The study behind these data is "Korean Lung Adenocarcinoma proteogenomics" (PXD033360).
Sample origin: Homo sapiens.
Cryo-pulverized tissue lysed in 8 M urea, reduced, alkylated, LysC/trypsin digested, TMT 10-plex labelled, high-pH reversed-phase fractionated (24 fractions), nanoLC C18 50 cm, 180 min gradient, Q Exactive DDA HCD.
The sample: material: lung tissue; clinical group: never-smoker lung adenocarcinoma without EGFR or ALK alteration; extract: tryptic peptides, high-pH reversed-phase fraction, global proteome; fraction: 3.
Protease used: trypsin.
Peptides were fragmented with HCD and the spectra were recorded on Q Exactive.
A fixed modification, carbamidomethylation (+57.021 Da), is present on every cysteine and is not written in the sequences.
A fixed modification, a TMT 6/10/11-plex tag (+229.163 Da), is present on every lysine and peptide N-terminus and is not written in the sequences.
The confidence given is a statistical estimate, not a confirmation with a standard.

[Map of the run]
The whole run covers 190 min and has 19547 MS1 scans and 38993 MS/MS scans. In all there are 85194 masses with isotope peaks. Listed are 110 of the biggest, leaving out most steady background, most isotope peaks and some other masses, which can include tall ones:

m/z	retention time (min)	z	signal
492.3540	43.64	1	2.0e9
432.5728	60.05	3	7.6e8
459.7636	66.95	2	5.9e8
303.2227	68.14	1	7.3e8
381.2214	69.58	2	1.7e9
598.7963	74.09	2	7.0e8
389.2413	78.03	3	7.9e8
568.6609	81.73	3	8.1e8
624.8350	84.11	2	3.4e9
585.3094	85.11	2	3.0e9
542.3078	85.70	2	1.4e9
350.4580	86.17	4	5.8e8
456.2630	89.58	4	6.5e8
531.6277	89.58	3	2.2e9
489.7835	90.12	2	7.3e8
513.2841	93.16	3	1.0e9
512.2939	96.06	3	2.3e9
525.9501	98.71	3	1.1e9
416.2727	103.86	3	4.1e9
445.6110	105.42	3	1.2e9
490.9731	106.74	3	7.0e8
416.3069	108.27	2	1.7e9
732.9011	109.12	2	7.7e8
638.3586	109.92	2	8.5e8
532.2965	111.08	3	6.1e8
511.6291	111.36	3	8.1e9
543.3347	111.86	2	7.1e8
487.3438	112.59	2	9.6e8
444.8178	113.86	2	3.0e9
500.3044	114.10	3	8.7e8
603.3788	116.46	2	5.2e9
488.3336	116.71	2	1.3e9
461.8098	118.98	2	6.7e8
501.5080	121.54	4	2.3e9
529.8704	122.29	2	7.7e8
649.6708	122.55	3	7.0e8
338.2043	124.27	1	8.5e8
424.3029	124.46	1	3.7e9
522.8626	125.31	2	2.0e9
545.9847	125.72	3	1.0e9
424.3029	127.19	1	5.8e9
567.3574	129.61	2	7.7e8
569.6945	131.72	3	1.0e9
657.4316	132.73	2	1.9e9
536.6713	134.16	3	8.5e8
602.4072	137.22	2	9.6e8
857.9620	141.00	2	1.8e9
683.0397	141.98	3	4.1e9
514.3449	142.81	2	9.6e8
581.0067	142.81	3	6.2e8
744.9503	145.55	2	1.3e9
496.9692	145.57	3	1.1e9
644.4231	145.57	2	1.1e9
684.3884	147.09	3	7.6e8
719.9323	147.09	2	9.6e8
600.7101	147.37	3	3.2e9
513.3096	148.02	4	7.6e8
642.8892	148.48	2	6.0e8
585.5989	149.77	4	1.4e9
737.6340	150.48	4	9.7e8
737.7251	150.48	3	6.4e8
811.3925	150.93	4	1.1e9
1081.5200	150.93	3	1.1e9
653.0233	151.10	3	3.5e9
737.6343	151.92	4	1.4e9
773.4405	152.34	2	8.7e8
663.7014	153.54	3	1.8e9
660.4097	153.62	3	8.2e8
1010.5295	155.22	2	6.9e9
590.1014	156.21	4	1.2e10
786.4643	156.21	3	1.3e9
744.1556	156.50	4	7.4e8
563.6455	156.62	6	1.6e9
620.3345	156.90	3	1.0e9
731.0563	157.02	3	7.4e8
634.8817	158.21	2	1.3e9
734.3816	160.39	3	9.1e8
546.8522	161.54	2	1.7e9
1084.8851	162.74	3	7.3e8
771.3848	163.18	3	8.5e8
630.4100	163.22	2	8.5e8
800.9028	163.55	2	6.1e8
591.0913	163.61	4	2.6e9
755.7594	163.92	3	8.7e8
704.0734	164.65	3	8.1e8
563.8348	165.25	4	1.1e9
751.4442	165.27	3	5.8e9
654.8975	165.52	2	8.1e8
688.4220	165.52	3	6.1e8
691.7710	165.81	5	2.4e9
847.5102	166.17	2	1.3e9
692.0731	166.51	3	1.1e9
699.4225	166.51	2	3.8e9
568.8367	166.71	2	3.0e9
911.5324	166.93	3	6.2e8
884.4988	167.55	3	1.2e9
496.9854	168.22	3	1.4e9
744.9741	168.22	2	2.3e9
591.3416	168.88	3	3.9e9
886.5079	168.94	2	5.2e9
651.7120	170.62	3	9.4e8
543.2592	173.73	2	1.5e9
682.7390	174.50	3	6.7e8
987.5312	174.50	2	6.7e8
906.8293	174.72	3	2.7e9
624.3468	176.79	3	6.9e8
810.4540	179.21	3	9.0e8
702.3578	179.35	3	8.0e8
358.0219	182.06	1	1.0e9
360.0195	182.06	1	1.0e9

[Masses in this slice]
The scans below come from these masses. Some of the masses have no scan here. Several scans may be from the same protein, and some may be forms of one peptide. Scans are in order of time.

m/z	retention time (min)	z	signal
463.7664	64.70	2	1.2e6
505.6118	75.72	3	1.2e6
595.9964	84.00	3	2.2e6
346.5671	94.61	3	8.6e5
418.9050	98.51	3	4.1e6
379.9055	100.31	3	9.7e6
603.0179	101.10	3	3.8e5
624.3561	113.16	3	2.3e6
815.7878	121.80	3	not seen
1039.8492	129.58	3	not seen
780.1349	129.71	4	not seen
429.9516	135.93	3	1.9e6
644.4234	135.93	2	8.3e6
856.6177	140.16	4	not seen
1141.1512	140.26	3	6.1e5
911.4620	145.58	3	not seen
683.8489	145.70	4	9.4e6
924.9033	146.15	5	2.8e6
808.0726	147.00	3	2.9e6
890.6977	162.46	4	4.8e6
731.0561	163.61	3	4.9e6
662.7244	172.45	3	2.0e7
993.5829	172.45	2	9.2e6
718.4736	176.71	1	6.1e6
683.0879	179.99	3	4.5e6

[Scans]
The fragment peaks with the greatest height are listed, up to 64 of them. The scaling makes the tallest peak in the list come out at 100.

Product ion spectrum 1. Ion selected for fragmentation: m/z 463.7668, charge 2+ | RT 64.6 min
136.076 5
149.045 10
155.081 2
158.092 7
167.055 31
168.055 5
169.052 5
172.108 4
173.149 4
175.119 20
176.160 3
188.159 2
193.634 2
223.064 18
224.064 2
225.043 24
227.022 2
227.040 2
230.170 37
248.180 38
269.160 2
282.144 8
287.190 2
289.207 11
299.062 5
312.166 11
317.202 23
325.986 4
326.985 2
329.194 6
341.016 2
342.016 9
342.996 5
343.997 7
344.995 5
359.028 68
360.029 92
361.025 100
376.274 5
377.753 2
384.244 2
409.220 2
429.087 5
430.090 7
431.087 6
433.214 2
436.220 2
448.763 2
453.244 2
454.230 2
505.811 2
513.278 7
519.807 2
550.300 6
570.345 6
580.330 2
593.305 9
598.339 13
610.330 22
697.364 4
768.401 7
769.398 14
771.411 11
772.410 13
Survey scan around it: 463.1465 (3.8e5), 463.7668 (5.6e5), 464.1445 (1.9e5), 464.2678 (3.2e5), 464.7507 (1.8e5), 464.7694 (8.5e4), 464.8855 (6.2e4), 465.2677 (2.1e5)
Fragment ions:
175.119: y_1+ +R
329.194: y_3+ +PG
513.278: y_5+ +PS
610.330: y_6+ +P
317.202: b_1+ +S
598.339: b_4+ +PPS
158.092: y_1-NH3+
312.166: y_3-NH3+
593.305: y_6-NH3+
580.330: b_4-H2O+
289.207: a_1+
570.345: a_4+
230.170: whole tag
Putative IDs:
1. SPPSPGR 95%
Protein: Lamin-B2 (LMNB2, Q03252) (or a close relative)

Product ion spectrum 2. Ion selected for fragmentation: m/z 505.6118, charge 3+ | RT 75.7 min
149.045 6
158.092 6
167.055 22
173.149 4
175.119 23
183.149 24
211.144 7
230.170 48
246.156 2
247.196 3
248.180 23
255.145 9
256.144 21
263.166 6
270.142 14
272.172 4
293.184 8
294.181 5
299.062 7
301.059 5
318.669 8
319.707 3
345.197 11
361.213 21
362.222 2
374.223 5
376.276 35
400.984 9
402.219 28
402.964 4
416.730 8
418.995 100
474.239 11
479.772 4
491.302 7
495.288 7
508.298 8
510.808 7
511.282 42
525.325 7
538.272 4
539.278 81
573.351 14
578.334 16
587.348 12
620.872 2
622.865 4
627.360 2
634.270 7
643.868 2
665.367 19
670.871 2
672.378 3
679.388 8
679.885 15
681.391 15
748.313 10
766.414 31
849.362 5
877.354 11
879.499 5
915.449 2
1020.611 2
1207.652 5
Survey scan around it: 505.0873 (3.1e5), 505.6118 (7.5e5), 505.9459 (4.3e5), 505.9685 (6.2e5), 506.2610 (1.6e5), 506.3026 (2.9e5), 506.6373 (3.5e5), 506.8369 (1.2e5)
Fragment ions:
376.276: y_1+ +K
491.302: y_2+ +D
246.156: y_2++
578.334: y_3+ +S
665.367: y_4+ +S
766.414: y_5+ +T
879.499: y_6+ +L
345.197: b_1+ +D
402.219: b_2+ +G
539.278: b_3+ +H
270.142: b_3++
318.669: b_4++ +P
479.772: y_7-H2O++
416.730: b_6-H2O++
374.223: a_2+
511.282: a_3+
230.170: whole tag
Putative IDs:
1. DGHPLTSSDK 99%
Protein: Hemicentin-1 (HMCN1, Q96RW7)

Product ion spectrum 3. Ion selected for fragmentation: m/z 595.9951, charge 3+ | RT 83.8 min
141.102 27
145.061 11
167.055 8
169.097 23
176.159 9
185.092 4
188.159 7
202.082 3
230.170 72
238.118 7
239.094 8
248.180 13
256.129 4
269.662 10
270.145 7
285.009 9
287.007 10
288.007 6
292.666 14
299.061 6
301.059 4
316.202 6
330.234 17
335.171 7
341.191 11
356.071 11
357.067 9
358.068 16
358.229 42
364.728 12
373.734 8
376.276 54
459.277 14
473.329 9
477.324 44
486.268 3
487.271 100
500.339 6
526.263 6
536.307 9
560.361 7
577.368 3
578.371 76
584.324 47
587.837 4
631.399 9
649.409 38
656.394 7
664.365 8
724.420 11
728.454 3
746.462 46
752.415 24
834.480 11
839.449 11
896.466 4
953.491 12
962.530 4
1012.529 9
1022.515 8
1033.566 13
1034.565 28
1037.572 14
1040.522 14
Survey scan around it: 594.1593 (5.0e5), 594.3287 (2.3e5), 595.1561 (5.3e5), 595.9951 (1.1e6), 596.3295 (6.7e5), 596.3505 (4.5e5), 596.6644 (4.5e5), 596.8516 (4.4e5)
Fragment ions:
376.276: y_1+ +K
477.324: y_2+ +T
578.371: y_3+ +T
649.409: y_4+ +A
746.462: y_5+ +P
373.734: y_5++
1034.565: y_9+
358.229: b_1+ +Q
487.271: b_2+ +E
584.324: b_3+ +P
752.415: b_5+ +PA
839.449: b_6+ +S
896.466: b_7+ +G
953.491: b_8+ +G
1040.522: b_9+ +S
560.361: y_3-H2O+
631.399: y_4-H2O+
316.202: y_4-H2O++
728.454: y_5-H2O+
364.728: y_5-H2O++
1022.515: b_9-H2O+
330.234: a_1+
459.277: a_2+
724.420: a_5+
1012.529: a_9+
141.102: int PA-CO
145.061: int SG
169.097: int PA
185.092: int SP
202.082: int SGG
238.118: int PAS-H2O
256.129: int PAS
270.145: int PAT
230.170: whole tag
Putative IDs:
1. QEPPASGGSPATTK 99%
Protein: Ladinin-1 (LAD1, O00515)

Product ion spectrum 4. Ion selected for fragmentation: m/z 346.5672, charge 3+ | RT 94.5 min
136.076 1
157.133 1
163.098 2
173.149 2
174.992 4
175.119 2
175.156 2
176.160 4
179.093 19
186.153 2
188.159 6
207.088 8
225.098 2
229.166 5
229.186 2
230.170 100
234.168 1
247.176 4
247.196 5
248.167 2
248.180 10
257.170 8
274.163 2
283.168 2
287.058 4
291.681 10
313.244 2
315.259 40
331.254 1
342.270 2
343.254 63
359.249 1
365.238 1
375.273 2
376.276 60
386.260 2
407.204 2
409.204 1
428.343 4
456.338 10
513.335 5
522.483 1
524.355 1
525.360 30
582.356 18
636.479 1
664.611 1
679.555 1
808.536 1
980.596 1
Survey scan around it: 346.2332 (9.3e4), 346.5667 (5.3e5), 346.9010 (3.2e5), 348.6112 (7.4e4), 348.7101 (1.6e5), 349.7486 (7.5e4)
Fragment ions: no assignments
Putative IDs: no peptide assigned

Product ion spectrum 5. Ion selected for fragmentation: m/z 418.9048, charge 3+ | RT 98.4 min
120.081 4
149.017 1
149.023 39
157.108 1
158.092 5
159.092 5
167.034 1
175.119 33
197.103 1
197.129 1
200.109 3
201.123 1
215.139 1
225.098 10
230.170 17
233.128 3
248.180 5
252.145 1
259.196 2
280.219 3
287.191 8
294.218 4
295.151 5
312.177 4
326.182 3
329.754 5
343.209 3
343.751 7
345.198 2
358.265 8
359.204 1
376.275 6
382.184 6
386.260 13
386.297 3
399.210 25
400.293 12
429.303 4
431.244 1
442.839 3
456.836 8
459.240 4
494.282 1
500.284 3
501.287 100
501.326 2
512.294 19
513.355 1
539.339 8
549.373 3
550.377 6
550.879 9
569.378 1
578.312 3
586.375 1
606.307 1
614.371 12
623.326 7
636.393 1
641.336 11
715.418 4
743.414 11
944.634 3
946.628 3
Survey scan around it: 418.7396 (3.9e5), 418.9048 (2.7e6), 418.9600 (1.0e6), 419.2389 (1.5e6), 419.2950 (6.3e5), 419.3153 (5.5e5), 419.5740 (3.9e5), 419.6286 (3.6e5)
Fragment ions:
175.119: y_1+ +R
312.177: y_2+ +H
399.210: y_3+ +S
200.109: y_3++
512.294: y_4+ +I
641.336: y_5+ +E
252.145: y_6+++ +I
287.191: b_1+ +G
386.260: b_2+ +V
501.287: b_3+ +D
614.371: b_4+ +I
743.414: b_5+ +E
157.108: y_1-H2O+
158.092: y_1-NH3+
295.151: y_2-NH3+
382.184: y_3-NH3+
494.282: y_4-H2O+
623.326: y_5-H2O+
259.196: a_1+
358.265: a_2+
586.375: a_4+
715.418: a_5+
197.103: int SH-CO
201.123: int IS
225.098: int SH
230.170: whole tag
Putative IDs:
1. GVDIEISHR 99%
Protein: Hemicentin-1 (HMCN1, Q96RW7)

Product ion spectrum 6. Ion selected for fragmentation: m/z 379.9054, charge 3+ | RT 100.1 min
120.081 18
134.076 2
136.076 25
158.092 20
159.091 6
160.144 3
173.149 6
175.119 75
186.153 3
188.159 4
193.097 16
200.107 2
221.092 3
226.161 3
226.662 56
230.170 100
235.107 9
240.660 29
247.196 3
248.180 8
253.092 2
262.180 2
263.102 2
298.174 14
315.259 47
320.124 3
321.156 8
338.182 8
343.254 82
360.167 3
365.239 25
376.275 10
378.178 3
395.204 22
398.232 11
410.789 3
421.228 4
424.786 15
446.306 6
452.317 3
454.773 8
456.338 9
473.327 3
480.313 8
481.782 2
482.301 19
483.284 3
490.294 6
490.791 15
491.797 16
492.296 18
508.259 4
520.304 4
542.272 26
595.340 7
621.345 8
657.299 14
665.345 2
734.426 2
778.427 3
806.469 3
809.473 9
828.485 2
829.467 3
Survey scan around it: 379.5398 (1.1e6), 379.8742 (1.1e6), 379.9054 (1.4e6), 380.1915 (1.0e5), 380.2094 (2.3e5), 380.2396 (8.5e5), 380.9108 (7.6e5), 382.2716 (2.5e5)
Fragment ions: no assignments
Putative IDs: no confident match

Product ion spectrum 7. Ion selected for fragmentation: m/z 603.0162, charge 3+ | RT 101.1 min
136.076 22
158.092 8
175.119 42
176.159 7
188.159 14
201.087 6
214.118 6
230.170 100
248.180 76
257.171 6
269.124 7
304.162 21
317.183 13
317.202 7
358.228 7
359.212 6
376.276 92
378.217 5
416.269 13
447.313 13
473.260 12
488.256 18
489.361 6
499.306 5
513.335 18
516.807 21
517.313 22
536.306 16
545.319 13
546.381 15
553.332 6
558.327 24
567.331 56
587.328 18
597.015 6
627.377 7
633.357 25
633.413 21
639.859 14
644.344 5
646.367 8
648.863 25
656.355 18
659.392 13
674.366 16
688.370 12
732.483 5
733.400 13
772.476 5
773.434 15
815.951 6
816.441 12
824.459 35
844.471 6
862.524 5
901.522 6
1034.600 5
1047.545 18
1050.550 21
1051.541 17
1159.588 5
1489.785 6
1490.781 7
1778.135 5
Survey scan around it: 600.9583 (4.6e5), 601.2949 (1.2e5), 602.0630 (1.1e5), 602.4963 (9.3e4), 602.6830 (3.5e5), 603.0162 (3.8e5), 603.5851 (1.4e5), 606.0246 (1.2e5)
Fragment ions:
376.276: y_1+ +K
489.361: y_2+ +I
546.381: y_3+ +G
633.413: y_4+ +S
732.483: y_5+ +V
359.212: b_1+ +E
488.256: b_2+ +E
587.328: b_3+ +V
688.370: b_4+ +T
473.260: b_6++ +TR
358.228: y_5-NH3++
597.015: p-NH3+++
230.170: whole tag
Putative IDs:
1. EEVTTREVSGIK with an M+1 precursor 99%
Protein: Lamin-B2 (LMNB2, Q03252)

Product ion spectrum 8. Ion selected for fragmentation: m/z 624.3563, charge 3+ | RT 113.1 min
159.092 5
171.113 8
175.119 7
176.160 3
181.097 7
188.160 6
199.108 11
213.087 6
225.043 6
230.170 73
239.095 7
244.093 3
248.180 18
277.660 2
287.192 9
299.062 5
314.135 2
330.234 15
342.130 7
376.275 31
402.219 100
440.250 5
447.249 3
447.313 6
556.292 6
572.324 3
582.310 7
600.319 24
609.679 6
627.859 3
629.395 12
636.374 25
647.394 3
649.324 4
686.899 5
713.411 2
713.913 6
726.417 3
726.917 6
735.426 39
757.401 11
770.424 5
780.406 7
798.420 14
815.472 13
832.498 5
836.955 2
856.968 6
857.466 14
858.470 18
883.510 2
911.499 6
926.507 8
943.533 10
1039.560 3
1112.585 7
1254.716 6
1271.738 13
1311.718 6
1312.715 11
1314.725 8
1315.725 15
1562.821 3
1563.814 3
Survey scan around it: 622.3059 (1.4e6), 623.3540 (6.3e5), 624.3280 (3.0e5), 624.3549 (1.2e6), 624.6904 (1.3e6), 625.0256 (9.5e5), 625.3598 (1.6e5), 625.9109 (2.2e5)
Fragment ions:
376.275: y_1+ +K
832.498: y_4+ +WNR
1271.738: y_8+
636.374: y_8++
686.899: y_9++ +T
735.426: y_10++ +P
287.192: b_1+ +G
402.219: b_2+ +D
600.319: b_4+ +PT
798.420: b_6+ +PT
911.499: b_7+ +I
1039.560: b_8+ +Q
629.395: y_3-NH3+
815.472: y_4-NH3+
943.533: y_5-NH3+
1254.716: y_8-NH3+
627.859: y_8-NH3++
726.417: y_10-H2O++
726.917: y_10-NH3++
582.310: b_4-H2O+
780.406: b_6-H2O+
572.324: a_4+
770.424: a_6+
883.510: a_7+
171.113: int PT-CO
181.097: int PT-H2O
199.108: int PT
213.087: int DP
314.135: int DPT
440.250: int PTIQ
159.092: imm. W
230.170: whole tag
Putative IDs:
1. GDPTPTIQWNRK 99%
Protein: Hemicentin-1 (HMCN1, Q96RW7)

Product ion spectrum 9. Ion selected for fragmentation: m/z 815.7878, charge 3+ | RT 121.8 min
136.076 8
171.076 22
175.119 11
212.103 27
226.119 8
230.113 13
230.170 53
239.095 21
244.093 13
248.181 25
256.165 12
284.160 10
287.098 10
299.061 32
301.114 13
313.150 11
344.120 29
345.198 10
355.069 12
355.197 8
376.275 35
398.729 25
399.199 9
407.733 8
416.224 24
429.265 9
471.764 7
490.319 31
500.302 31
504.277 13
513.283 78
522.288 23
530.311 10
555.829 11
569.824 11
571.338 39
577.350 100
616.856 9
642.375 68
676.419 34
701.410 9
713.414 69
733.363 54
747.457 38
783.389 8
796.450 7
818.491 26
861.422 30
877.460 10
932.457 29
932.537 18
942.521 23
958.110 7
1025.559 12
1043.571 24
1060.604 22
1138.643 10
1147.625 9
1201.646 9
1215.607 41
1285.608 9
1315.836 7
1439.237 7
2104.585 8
Fragment ions:
376.275: y_1+ +K
490.319: y_2+ +N
577.350: y_3+ +S
676.419: y_4+ +V
747.457: y_5+ +A
818.491: y_6+ +A
932.537: y_7+ +N
1060.604: y_8+ +Q
1147.625: y_9+ +S
429.265: b_2+ +QA
500.302: b_3+ +A
571.338: b_4+ +A
642.375: b_5+ +A
713.414: b_6+ +A
942.521: b_8+ +TQ
1043.571: b_9+ +T
522.288: y_8-NH3++
1201.646: y_10-NH3+
796.450: b_7-H2O+
1025.559: b_9-H2O+
1138.643: b_10-H2O+
212.103: int TQ-H2O
230.113: int TQ
256.165: int IAA
230.170: whole tag
Putative IDs:
1. QAAAAATQTIAASQNAAVSNK 99%
Protein: Talin-2 (TLN2, Q9Y4G6)

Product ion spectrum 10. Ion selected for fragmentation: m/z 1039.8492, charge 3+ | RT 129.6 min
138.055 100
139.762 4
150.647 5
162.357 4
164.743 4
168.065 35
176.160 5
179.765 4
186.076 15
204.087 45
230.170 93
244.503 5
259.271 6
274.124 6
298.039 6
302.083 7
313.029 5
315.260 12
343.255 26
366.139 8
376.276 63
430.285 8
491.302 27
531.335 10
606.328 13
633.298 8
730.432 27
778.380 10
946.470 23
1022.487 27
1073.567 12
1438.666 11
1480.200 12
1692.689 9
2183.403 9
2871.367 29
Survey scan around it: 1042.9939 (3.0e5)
Fragment ions:
376.276: y_1+ +K
491.302: y_2+ +D
606.328: y_3+ +D
778.380: y_5+ +GD
946.470: y_7+ +PA
343.255: b_1+ +I
430.285: b_2+ +S
531.335: b_3+ +T
730.432: b_5+ +AQ
1073.567: b_8+ +VED
315.260: a_1+
230.170: whole tag
Putative IDs:
1. ISTAQVEDTGRYTCLASSPAGDDDK with an M+2 precursor 90%
Protein: Hemicentin-1 (HMCN1, Q96RW7)

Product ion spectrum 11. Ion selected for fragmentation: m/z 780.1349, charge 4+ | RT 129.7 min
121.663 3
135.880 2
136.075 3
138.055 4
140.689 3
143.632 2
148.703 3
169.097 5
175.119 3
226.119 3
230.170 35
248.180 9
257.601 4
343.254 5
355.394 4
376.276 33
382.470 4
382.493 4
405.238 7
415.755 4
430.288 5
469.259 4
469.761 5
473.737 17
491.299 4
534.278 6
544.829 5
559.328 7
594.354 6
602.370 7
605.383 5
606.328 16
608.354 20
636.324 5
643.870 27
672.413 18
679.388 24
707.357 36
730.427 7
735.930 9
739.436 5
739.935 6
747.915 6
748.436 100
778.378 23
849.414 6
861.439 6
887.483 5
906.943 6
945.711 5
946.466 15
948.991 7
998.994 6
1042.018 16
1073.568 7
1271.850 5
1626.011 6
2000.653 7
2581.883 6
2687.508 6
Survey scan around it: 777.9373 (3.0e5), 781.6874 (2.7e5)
Fragment ions:
376.276: y_1+ +K
491.299: y_2+ +D
606.328: y_3+ +D
778.378: y_5+ +GD
849.414: y_6+ +A
946.466: y_7+ +P
473.737: y_7++
343.254: b_1+ +I
430.288: b_2+ +S
602.370: b_4+ +TA
730.427: b_5+ +Q
1073.568: b_8+ +VED
1042.018: b_17++
226.119: int PAG
136.075: imm. Y
230.170: whole tag
Putative IDs:
1. ISTAQVEDTGRYTCLASSPAGDDDK with an M+2 precursor 99%
Protein: Hemicentin-1 (HMCN1, Q96RW7)

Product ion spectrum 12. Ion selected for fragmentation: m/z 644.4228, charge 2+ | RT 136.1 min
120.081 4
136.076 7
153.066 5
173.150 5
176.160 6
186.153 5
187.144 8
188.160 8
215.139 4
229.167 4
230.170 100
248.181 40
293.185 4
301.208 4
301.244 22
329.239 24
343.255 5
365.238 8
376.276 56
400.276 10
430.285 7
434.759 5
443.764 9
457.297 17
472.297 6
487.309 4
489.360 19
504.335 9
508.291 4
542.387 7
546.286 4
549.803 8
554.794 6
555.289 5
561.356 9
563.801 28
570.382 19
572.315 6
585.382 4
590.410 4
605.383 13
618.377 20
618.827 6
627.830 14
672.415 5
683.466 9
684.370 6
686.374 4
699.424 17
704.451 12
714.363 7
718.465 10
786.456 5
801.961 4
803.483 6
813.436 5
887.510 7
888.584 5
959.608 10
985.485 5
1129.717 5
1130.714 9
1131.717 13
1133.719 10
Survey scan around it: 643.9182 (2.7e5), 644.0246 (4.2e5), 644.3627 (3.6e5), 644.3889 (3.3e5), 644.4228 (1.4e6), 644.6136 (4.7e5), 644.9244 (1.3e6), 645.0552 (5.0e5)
Fragment ions:
376.276: y_1+ +K
504.335: y_2+ +Q
605.383: y_3+ +T
718.465: y_4+ +L
959.608: y_7+ +AGL
329.239: b_1+ +V
400.276: b_2+ +A
457.297: b_3+ +G
570.382: b_4+ +L
683.466: b_5+ +L
487.309: y_2-NH3+
301.244: a_1+
542.387: a_4+
230.170: whole tag
Putative IDs:
1. VAGLLTQK 99%
Protein: Cation-independent mannose-6-phosphate receptor (IGF2R, P11717)

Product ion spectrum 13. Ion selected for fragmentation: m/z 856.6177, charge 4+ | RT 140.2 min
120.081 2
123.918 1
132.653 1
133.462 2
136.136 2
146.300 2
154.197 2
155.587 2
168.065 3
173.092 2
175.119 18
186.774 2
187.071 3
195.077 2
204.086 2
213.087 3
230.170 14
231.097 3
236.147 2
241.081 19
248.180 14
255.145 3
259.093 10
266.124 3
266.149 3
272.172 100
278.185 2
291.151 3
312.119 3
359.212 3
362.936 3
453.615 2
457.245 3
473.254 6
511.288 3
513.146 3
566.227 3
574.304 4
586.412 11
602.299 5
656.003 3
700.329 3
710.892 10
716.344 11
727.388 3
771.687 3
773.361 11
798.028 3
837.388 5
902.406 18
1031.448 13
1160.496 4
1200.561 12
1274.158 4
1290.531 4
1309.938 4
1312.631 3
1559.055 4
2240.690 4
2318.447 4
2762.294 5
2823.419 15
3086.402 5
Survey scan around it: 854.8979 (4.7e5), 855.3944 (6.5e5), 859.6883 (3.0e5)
Fragment ions:
175.119: y_1+ +R
272.172: y_2+ +P
700.329: y_6+
837.388: y_7+ +H
359.212: b_1+ +E
473.254: b_2+ +N
602.299: b_3+ +E
716.344: b_4+ +N
773.361: b_5+ +G
902.406: b_6+ +E
1031.448: b_7+ +E
1160.496: b_8+ +E
255.145: y_2-NH3+
574.304: a_3+
187.071: int GE
213.087: int DP
231.097: int EE-CO
241.081: int EE-H2O
259.093: int EE
266.124: int HQ
120.081: imm. F
230.170: whole tag
Putative IDs:
1. ENENGEEEEEEAEFGEEDLFHQQGDPR with an M+2 precursor 90%
Protein: Lamin-B2 (LMNB2, Q03252)

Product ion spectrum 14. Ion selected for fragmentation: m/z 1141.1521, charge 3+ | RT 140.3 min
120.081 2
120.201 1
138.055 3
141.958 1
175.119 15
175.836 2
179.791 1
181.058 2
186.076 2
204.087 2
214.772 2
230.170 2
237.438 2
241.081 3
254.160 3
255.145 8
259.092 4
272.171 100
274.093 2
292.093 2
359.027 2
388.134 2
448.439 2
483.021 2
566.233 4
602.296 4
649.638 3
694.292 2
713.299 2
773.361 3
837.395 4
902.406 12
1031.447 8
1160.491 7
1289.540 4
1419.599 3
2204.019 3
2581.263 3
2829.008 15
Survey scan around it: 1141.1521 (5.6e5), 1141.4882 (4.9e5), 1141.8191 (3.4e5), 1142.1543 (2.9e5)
Fragment ions:
175.119: y_1+ +R
272.171: y_2+ +P
837.395: y_7+
602.296: b_3+ +ENE
773.361: b_5+ +NG
902.406: b_6+ +E
1031.447: b_7+ +E
1160.491: b_8+ +E
1289.540: b_9+ +E
254.160: y_2-H2O+
255.145: y_2-NH3+
241.081: int EE-H2O
259.092: int EE
388.134: int EEE
120.081: imm. F
230.170: whole tag
Putative IDs:
1. ENENGEEEEEEAEFGEEDLFHQQGDPR 90%
Protein: Lamin-B2 (LMNB2, Q03252)

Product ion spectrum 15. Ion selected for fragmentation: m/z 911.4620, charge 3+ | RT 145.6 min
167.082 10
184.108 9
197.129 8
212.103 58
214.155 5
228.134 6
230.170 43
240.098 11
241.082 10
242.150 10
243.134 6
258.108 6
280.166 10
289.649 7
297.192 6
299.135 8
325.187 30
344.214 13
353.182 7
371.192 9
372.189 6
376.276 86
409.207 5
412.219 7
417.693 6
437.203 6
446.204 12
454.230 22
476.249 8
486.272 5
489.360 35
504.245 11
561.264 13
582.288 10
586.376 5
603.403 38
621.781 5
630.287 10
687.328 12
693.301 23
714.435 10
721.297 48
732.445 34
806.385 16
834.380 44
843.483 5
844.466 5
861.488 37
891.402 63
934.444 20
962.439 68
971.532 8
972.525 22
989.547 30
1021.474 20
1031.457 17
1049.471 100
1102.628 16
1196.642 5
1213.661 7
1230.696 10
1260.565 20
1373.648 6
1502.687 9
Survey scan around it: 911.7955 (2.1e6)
Fragment ions:
376.276: y_1+ +K
489.360: y_2+ +L
603.403: y_3+ +N
732.445: y_4+ +E
861.488: y_5+ +E
989.547: y_6+ +Q
1102.628: y_7+ +L
1230.696: y_8+ +Q
344.214: b_1+ +N
504.245: b_2+ +C
561.264: b_3+ +G
721.297: b_4+ +C
834.380: b_5+ +L
891.402: b_6+ +G
962.439: b_7+ +A
1049.471: b_8+ +S
1260.565: b_10+ +PN
1373.648: b_11+ +L
1502.687: b_12+ +E
586.376: y_3-NH3+
714.435: y_4-H2O+
843.483: y_5-H2O+
844.466: y_5-NH3+
971.532: y_6-H2O+
972.525: y_6-NH3+
486.272: y_6-H2O++
1213.661: y_8-NH3+
1031.457: b_8-H2O+
476.249: a_2+
693.301: a_4+
806.385: a_5+
934.444: a_7+
1021.474: a_8+
184.108: int PN-CO
212.103: int PN
214.155: int QL-CO
228.134: int NL
240.098: int EQ-H2O
242.150: int QL
243.134: int LE
258.108: int EQ
299.135: int SPN
325.187: int PNL
353.182: int LEQ-H2O
371.192: int LEQ
412.219: int SPNL
454.230: int PNLE
582.288: int PNLEQ
230.170: whole tag
Putative IDs:
1. NCGCLGASPNLEQLQEENLK 99%
Protein: Arginine--tRNA ligase, cytoplasmic (RARS1, P54136)

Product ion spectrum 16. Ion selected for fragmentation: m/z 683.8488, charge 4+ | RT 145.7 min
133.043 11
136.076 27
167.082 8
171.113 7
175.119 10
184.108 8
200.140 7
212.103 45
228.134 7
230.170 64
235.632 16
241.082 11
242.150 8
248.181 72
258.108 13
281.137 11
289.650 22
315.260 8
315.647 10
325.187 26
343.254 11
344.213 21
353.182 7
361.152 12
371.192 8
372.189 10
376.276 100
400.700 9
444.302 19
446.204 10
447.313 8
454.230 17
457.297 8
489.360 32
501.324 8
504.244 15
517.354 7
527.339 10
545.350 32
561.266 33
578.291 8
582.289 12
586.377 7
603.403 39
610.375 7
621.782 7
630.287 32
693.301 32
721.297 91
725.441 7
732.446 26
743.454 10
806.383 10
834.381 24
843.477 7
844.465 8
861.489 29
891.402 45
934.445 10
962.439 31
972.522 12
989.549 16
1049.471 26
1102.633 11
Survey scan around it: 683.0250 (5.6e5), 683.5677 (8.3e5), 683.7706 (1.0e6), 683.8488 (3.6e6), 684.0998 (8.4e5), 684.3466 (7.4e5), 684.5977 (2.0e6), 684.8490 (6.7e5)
The same neutral mass as scan 15, at another charge and at about the same time. The peaks in common include scan 15's b_8+, y_1+, y_2+, y_3+, y_4+, y_5+, y_6+ and y_7+.
Fragment ions:
376.276: y_1+ +K
489.360: y_2+ +L
603.403: y_3+ +N
732.446: y_4+ +E
861.489: y_5+ +E
989.549: y_6+ +Q
1102.633: y_7+ +L
344.213: b_1+ +N
504.244: b_2+ +C
561.266: b_3+ +G
721.297: b_4+ +C
834.381: b_5+ +L
891.402: b_6+ +G
962.439: b_7+ +A
1049.471: b_8+ +S
586.377: y_3-NH3+
843.477: y_5-H2O+
844.465: y_5-NH3+
972.522: y_6-NH3+
693.301: a_4+
806.383: a_5+
934.445: a_7+
171.113: int LG
184.108: int PN-CO
200.140: int NL-CO
212.103: int PN
228.134: int NL
242.150: int QL
258.108: int EQ
325.187: int PNL
353.182: int LEQ-H2O
371.192: int LEQ
454.230: int PNLE
582.289: int PNLEQ
133.043: imm. C(cam)
230.170: whole tag
Putative IDs:
1. NCGCLGASPNLEQLQEENLK 99%
Protein: Arginine--tRNA ligase, cytoplasmic (RARS1, P54136)

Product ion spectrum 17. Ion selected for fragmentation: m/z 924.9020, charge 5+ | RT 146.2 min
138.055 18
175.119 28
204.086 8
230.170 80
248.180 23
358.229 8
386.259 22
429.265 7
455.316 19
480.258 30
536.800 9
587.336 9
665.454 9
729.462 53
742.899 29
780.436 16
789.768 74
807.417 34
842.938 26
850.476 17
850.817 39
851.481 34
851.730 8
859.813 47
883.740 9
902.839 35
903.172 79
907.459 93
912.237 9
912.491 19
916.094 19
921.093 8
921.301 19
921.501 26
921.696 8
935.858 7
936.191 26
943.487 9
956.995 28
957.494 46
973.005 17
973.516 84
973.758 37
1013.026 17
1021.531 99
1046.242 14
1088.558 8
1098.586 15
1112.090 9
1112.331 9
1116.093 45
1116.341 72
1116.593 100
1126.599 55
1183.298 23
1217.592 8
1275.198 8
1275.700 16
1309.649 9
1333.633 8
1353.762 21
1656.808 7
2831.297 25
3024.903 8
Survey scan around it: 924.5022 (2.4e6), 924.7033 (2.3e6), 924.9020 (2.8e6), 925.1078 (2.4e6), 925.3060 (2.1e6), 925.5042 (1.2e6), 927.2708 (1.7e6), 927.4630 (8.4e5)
Fragment ions:
175.119: y_1+ +R
729.462: y_6+
1088.558: y_9+ +DED
1217.592: y_10+ +E
973.005: y_15++
1021.531: y_16++ +P
1126.599: y_18++ +PL
1353.762: y_20++ +PK
902.839: y_20+++
935.858: y_21+++ +V
358.229: b_1+ +Q
429.265: b_2+ +A
587.336: b_4+ +SA
480.258: b_7++ +SER
536.800: b_8++ +L
742.899: b_12++
807.417: b_13++ +E
842.938: b_14++ +A
907.459: b_15++ +E
956.995: b_16++ +V
789.768: b_18+++ +PK
859.813: b_20+++ +PL
1013.026: y_16-NH3++
921.093: p-NH3^5
455.316: int PK
665.454: int PKPL
230.170: whole tag
903.172: y_20+++ isotope
921.301: p-NH3^5 isotope
921.501: p-NH3^5 2nd isotope
921.696: p-NH3^5 3rd isotope
936.191: y_21+++ isotope
957.494: b_16++ isotope
Putative IDs:
1. QASASERLPSVEEAEVPKPLPPASKDEDEDIQSILR with an M+2 precursor 99%
Protein: Ladinin-1 (LAD1, O00515)

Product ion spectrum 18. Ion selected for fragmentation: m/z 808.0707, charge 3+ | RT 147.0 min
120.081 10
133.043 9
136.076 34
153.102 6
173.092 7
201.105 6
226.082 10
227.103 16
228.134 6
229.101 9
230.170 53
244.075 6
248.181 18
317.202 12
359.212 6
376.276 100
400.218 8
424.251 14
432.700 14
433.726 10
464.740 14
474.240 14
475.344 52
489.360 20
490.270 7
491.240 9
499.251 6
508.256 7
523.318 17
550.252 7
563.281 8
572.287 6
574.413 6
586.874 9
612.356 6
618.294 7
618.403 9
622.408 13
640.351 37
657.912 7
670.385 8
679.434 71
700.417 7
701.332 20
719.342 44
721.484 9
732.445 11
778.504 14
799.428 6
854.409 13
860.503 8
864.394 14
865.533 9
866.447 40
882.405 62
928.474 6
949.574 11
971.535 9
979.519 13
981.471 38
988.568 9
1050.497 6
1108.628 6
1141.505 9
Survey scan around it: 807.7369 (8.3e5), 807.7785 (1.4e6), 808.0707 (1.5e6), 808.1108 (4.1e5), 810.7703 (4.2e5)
Fragment ions:
376.276: y_1+ +K
475.344: y_2+ +V
622.408: y_3+ +F
679.434: y_4+ +G
778.504: y_5+ +V
865.533: y_6+ +S
1108.628: y_8+ +EN
359.212: b_1+ +E
474.240: b_2+ +D
618.294: b_4+ +SG
719.342: b_5+ +T
882.405: b_6+ +Y
981.471: b_7+ +V
1141.505: b_8+ +C
701.332: b_5-H2O+
864.394: b_6-H2O+
854.409: a_6+
173.092: int TA
120.081: imm. F
133.043: imm. C(cam)
136.076: imm. Y
230.170: whole tag
Putative IDs:
1. EDSGTYVCTAENSVGFVK with an M+1 precursor 98%
Protein: Hemicentin-1 (HMCN1, Q96RW7)

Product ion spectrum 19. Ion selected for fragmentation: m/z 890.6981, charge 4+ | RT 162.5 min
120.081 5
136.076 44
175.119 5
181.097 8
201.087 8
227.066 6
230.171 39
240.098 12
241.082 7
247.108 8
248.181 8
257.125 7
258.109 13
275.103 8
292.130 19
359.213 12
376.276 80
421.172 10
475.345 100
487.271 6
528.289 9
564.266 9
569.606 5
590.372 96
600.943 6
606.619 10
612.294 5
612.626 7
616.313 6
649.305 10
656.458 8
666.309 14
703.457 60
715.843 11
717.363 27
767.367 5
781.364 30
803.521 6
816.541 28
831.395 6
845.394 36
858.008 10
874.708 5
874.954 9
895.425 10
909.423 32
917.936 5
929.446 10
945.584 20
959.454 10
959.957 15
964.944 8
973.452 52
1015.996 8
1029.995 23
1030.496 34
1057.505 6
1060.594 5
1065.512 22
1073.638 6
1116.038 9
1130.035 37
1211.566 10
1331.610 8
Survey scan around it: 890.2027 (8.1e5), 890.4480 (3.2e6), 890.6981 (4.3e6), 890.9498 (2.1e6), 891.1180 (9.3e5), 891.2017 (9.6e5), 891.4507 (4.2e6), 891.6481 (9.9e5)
Fragment ions:
376.276: y_1+ +K
475.345: y_2+ +V
590.372: y_3+ +D
703.457: y_4+ +L
816.541: y_5+ +L
945.584: y_6+ +E
1073.638: y_7+ +Q
359.213: b_1+ +E
487.271: b_2+ +Q
616.313: b_3+ +E
929.446: b_6-CH4SO+
1331.610: b_9-CH4SO+
421.172: int EYQ
136.076: imm. Y
230.171: whole tag
Putative IDs:
1. EQEM(+15.99)TEMRDVMQQQLAEYQELLDVK with an M+1 precursor 45%
2. EQEMTEMRDVM(+15.99)QQQLAEYQELLDVK with an M+1 precursor 25%
3. EQEMTEM(+15.99)RDVMQQQLAEYQELLDVK with an M+1 precursor 15%
Localization is not certain.
Protein: Lamin-B2 (LMNB2, Q03252)

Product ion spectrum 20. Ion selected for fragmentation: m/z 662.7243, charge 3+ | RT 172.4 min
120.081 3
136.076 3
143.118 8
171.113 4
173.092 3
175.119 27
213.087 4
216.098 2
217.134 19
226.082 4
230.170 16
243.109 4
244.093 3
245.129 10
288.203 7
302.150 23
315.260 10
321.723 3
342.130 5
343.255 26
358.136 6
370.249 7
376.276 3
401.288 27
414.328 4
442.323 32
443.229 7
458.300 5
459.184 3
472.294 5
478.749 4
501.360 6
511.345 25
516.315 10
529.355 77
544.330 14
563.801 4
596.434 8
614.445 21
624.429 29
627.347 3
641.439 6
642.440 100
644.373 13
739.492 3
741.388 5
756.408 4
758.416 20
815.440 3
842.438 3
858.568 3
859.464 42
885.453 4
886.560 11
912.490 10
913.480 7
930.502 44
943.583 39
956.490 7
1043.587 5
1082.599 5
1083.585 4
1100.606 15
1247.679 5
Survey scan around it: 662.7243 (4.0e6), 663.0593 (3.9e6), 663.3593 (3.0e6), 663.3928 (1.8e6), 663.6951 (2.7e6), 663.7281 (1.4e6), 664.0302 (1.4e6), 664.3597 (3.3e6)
Fragment ions:
175.119: y_1+ +R
288.203: y_2+ +I
401.288: y_3+ +L
516.315: y_4+ +D
644.373: y_5+ +Q
758.416: y_6+ +N
859.464: y_7+ +T
930.502: y_8+ +A
1043.587: y_9+ +I
1100.606: y_10+ +G
1247.679: y_11+ +F
343.255: b_1+ +L
442.323: b_2+ +V
529.355: b_3+ +S
642.440: b_4+ +L
739.492: b_5+ +P
886.560: b_6+ +F
943.583: b_7+ +G
627.347: y_5-NH3+
741.388: y_6-NH3+
842.438: y_7-NH3+
912.490: y_8-H2O+
913.480: y_8-NH3+
1082.599: y_10-H2O+
1083.585: y_10-NH3+
511.345: b_3-H2O+
624.429: b_4-H2O+
315.260: a_1+
414.328: a_2+
501.360: a_3+
614.445: a_4+
858.568: a_6+
143.118: int GI-CO
171.113: int GI
173.092: int AT
216.098: int TN
217.134: int PF-CO
243.109: int NQ
244.093: int QD
245.129: int PF
302.150: int PFG
358.136: int NQD
459.184: int TNQD
120.081: imm. F
230.170: whole tag
Putative IDs:
1. LVSLPFGIATNQDLIR 99%
Protein: Hemicentin-1 (HMCN1, Q96RW7)

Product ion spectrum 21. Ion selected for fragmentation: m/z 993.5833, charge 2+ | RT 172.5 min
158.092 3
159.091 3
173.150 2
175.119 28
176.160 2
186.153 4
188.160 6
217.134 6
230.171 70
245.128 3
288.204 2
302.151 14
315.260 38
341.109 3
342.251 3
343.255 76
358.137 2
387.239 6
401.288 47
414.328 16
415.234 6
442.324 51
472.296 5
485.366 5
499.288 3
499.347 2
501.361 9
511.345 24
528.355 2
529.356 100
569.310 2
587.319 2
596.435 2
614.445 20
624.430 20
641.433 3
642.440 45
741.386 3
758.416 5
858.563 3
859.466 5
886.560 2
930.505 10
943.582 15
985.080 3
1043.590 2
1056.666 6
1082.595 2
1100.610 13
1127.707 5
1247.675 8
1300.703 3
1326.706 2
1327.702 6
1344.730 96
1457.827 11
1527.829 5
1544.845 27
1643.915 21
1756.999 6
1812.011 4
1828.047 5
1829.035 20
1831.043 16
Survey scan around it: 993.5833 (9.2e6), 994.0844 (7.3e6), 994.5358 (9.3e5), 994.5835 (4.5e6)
The same neutral mass as scan 20, at another charge and at about the same time. Recurring here: that scan's y_2+, y_3+, y_6+, y_7+, y_8+, y_9+, y_10+ and y_11+.
Fragment ions:
175.119: y_1+ +R
288.204: y_2+ +I
401.288: y_3+ +L
758.416: y_6+ +NQD
859.466: y_7+ +T
930.505: y_8+ +A
1043.590: y_9+ +I
1100.610: y_10+ +G
1247.675: y_11+ +F
1344.730: y_12+ +P
1544.845: y_14+ +SL
1643.915: y_15+ +V
343.255: b_1+ +L
442.324: b_2+ +V
529.356: b_3+ +S
642.440: b_4+ +L
886.560: b_6+ +PF
943.582: b_7+ +G
1056.666: b_8+ +I
1127.707: b_9+ +A
158.092: y_1-NH3+
499.288: y_4-NH3+
741.386: y_6-NH3+
1082.595: y_10-H2O+
1327.702: y_12-NH3+
1527.829: y_14-NH3+
511.345: b_3-H2O+
624.430: b_4-H2O+
315.260: a_1+
414.328: a_2+
501.361: a_3+
614.445: a_4+
858.563: a_6+
985.080: p-NH3++
217.134: int PF-CO
245.128: int PF
302.151: int PFG
358.137: int NQD
415.234: int LPFG
587.319: int PFGIAT
230.171: whole tag
Putative IDs:
1. LVSLPFGIATNQDLIR 99%
Protein: Hemicentin-1 (HMCN1, Q96RW7)

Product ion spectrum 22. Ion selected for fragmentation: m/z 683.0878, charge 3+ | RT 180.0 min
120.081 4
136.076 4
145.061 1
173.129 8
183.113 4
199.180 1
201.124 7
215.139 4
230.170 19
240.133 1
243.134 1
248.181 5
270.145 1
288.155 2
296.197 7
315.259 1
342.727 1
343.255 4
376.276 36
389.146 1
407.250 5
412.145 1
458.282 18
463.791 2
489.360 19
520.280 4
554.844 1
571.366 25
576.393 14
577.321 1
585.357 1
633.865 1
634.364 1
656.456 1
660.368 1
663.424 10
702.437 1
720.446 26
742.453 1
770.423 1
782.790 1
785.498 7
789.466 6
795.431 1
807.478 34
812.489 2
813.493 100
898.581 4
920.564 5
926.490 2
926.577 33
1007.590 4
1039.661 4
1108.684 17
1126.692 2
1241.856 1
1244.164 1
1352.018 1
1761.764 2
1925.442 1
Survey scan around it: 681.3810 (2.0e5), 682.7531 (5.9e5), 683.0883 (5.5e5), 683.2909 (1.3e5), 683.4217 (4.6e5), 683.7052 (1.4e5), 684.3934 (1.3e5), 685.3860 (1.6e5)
Fragment ions:
376.276: y_1+ +K
489.360: y_2+ +L
576.393: y_3+ +S
663.424: y_4+ +S
720.446: y_5+ +G
807.478: y_6+ +S
920.564: y_7+ +I
1007.590: y_8+ +S
343.255: b_1+ +I
458.282: b_2+ +D
571.366: b_3+ +L
813.493: b_5+ +LE
926.577: b_6+ +L
1039.661: b_7+ +L
1126.692: b_8+ +S
702.437: y_5-H2O+
789.466: y_6-H2O+
1108.684: b_8-H2O+
315.259: a_1+
785.498: a_5+
898.581: a_6+
145.061: int SG
173.129: int LS-CO
183.113: int LS-H2O
201.124: int LS
215.139: int LE-CO
243.134: int LE
270.145: int SIS-H2O
288.155: int SIS
230.170: whole tag
Putative IDs:
1. IDLLELLSISGSSLK with an M+1 precursor 99%
Protein: Hemicentin-1 (HMCN1, Q96RW7)

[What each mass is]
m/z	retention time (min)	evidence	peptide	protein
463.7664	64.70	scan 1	SPPSPGR	LMNB2 (or a close relative)
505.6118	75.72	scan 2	DGHPLTSSDK	HMCN1
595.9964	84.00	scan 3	QEPPASGGSPATTK	LAD1
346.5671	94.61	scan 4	no label	-
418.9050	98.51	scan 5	GVDIEISHR	HMCN1
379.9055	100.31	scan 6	no label	-
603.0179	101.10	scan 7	EEVTTREVSGIK with an M+1 precursor	LMNB2
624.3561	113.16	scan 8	GDPTPTIQWNRK	HMCN1
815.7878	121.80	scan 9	QAAAAATQTIAASQNAAVSNK	TLN2
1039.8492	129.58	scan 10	ISTAQVEDTGRYTCLASSPAGDDDK with an M+2 precursor	HMCN1
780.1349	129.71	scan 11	ISTAQVEDTGRYTCLASSPAGDDDK with an M+2 precursor	HMCN1
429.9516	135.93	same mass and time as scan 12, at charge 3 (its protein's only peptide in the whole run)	VAGLLTQK	IGF2R (rests on one peptide)
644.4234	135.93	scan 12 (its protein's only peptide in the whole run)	VAGLLTQK	IGF2R (rests on one peptide)
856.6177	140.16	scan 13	ENENGEEEEEEAEFGEEDLFHQQGDPR with an M+2 precursor	LMNB2
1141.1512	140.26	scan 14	ENENGEEEEEEAEFGEEDLFHQQGDPR	LMNB2
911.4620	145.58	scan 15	NCGCLGASPNLEQLQEENLK	RARS1
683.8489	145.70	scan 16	NCGCLGASPNLEQLQEENLK	RARS1
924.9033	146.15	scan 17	QASASERLPSVEEAEVPKPLPPASKDEDEDIQSILR with an M+2 precursor	LAD1
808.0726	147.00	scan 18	EDSGTYVCTAENSVGFVK with an M+1 precursor	HMCN1
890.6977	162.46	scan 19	EQEM(+15.99)TEMRDVMQQQLAEYQELLDVK with an M+1 precursor (site uncertain)	LMNB2
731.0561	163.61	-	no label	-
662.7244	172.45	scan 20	LVSLPFGIATNQDLIR	HMCN1
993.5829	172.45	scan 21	LVSLPFGIATNQDLIR	HMCN1
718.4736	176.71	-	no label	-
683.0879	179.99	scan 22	IDLLELLSISGSSLK with an M+1 precursor	HMCN1

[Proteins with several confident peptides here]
- Scans 1, 7, 13, 14 and 19: 4 peptides of Lamin-B2 (LMNB2, Q03252). These scans cover residues 2-8, 82-93, 357-381 and 585-611 of its 620 residues. 1 of the peptides could also come from a close relative.
- Scans 2, 5, 8, 10, 11, 18, 20, 21 and 22: 7 peptides of Hemicentin-1 (HMCN1, Q96RW7). These scans cover residues 359-373, 2814-2823, 3586-3610, 4321-4338, 4375-4395 and 5538-5553 of its 5635 residues.
- Scans 3 and 17: 2 peptides of Ladinin-1 (LAD1, O00515). These scans cover residues 55-90 and 293-306 of its 517 residues.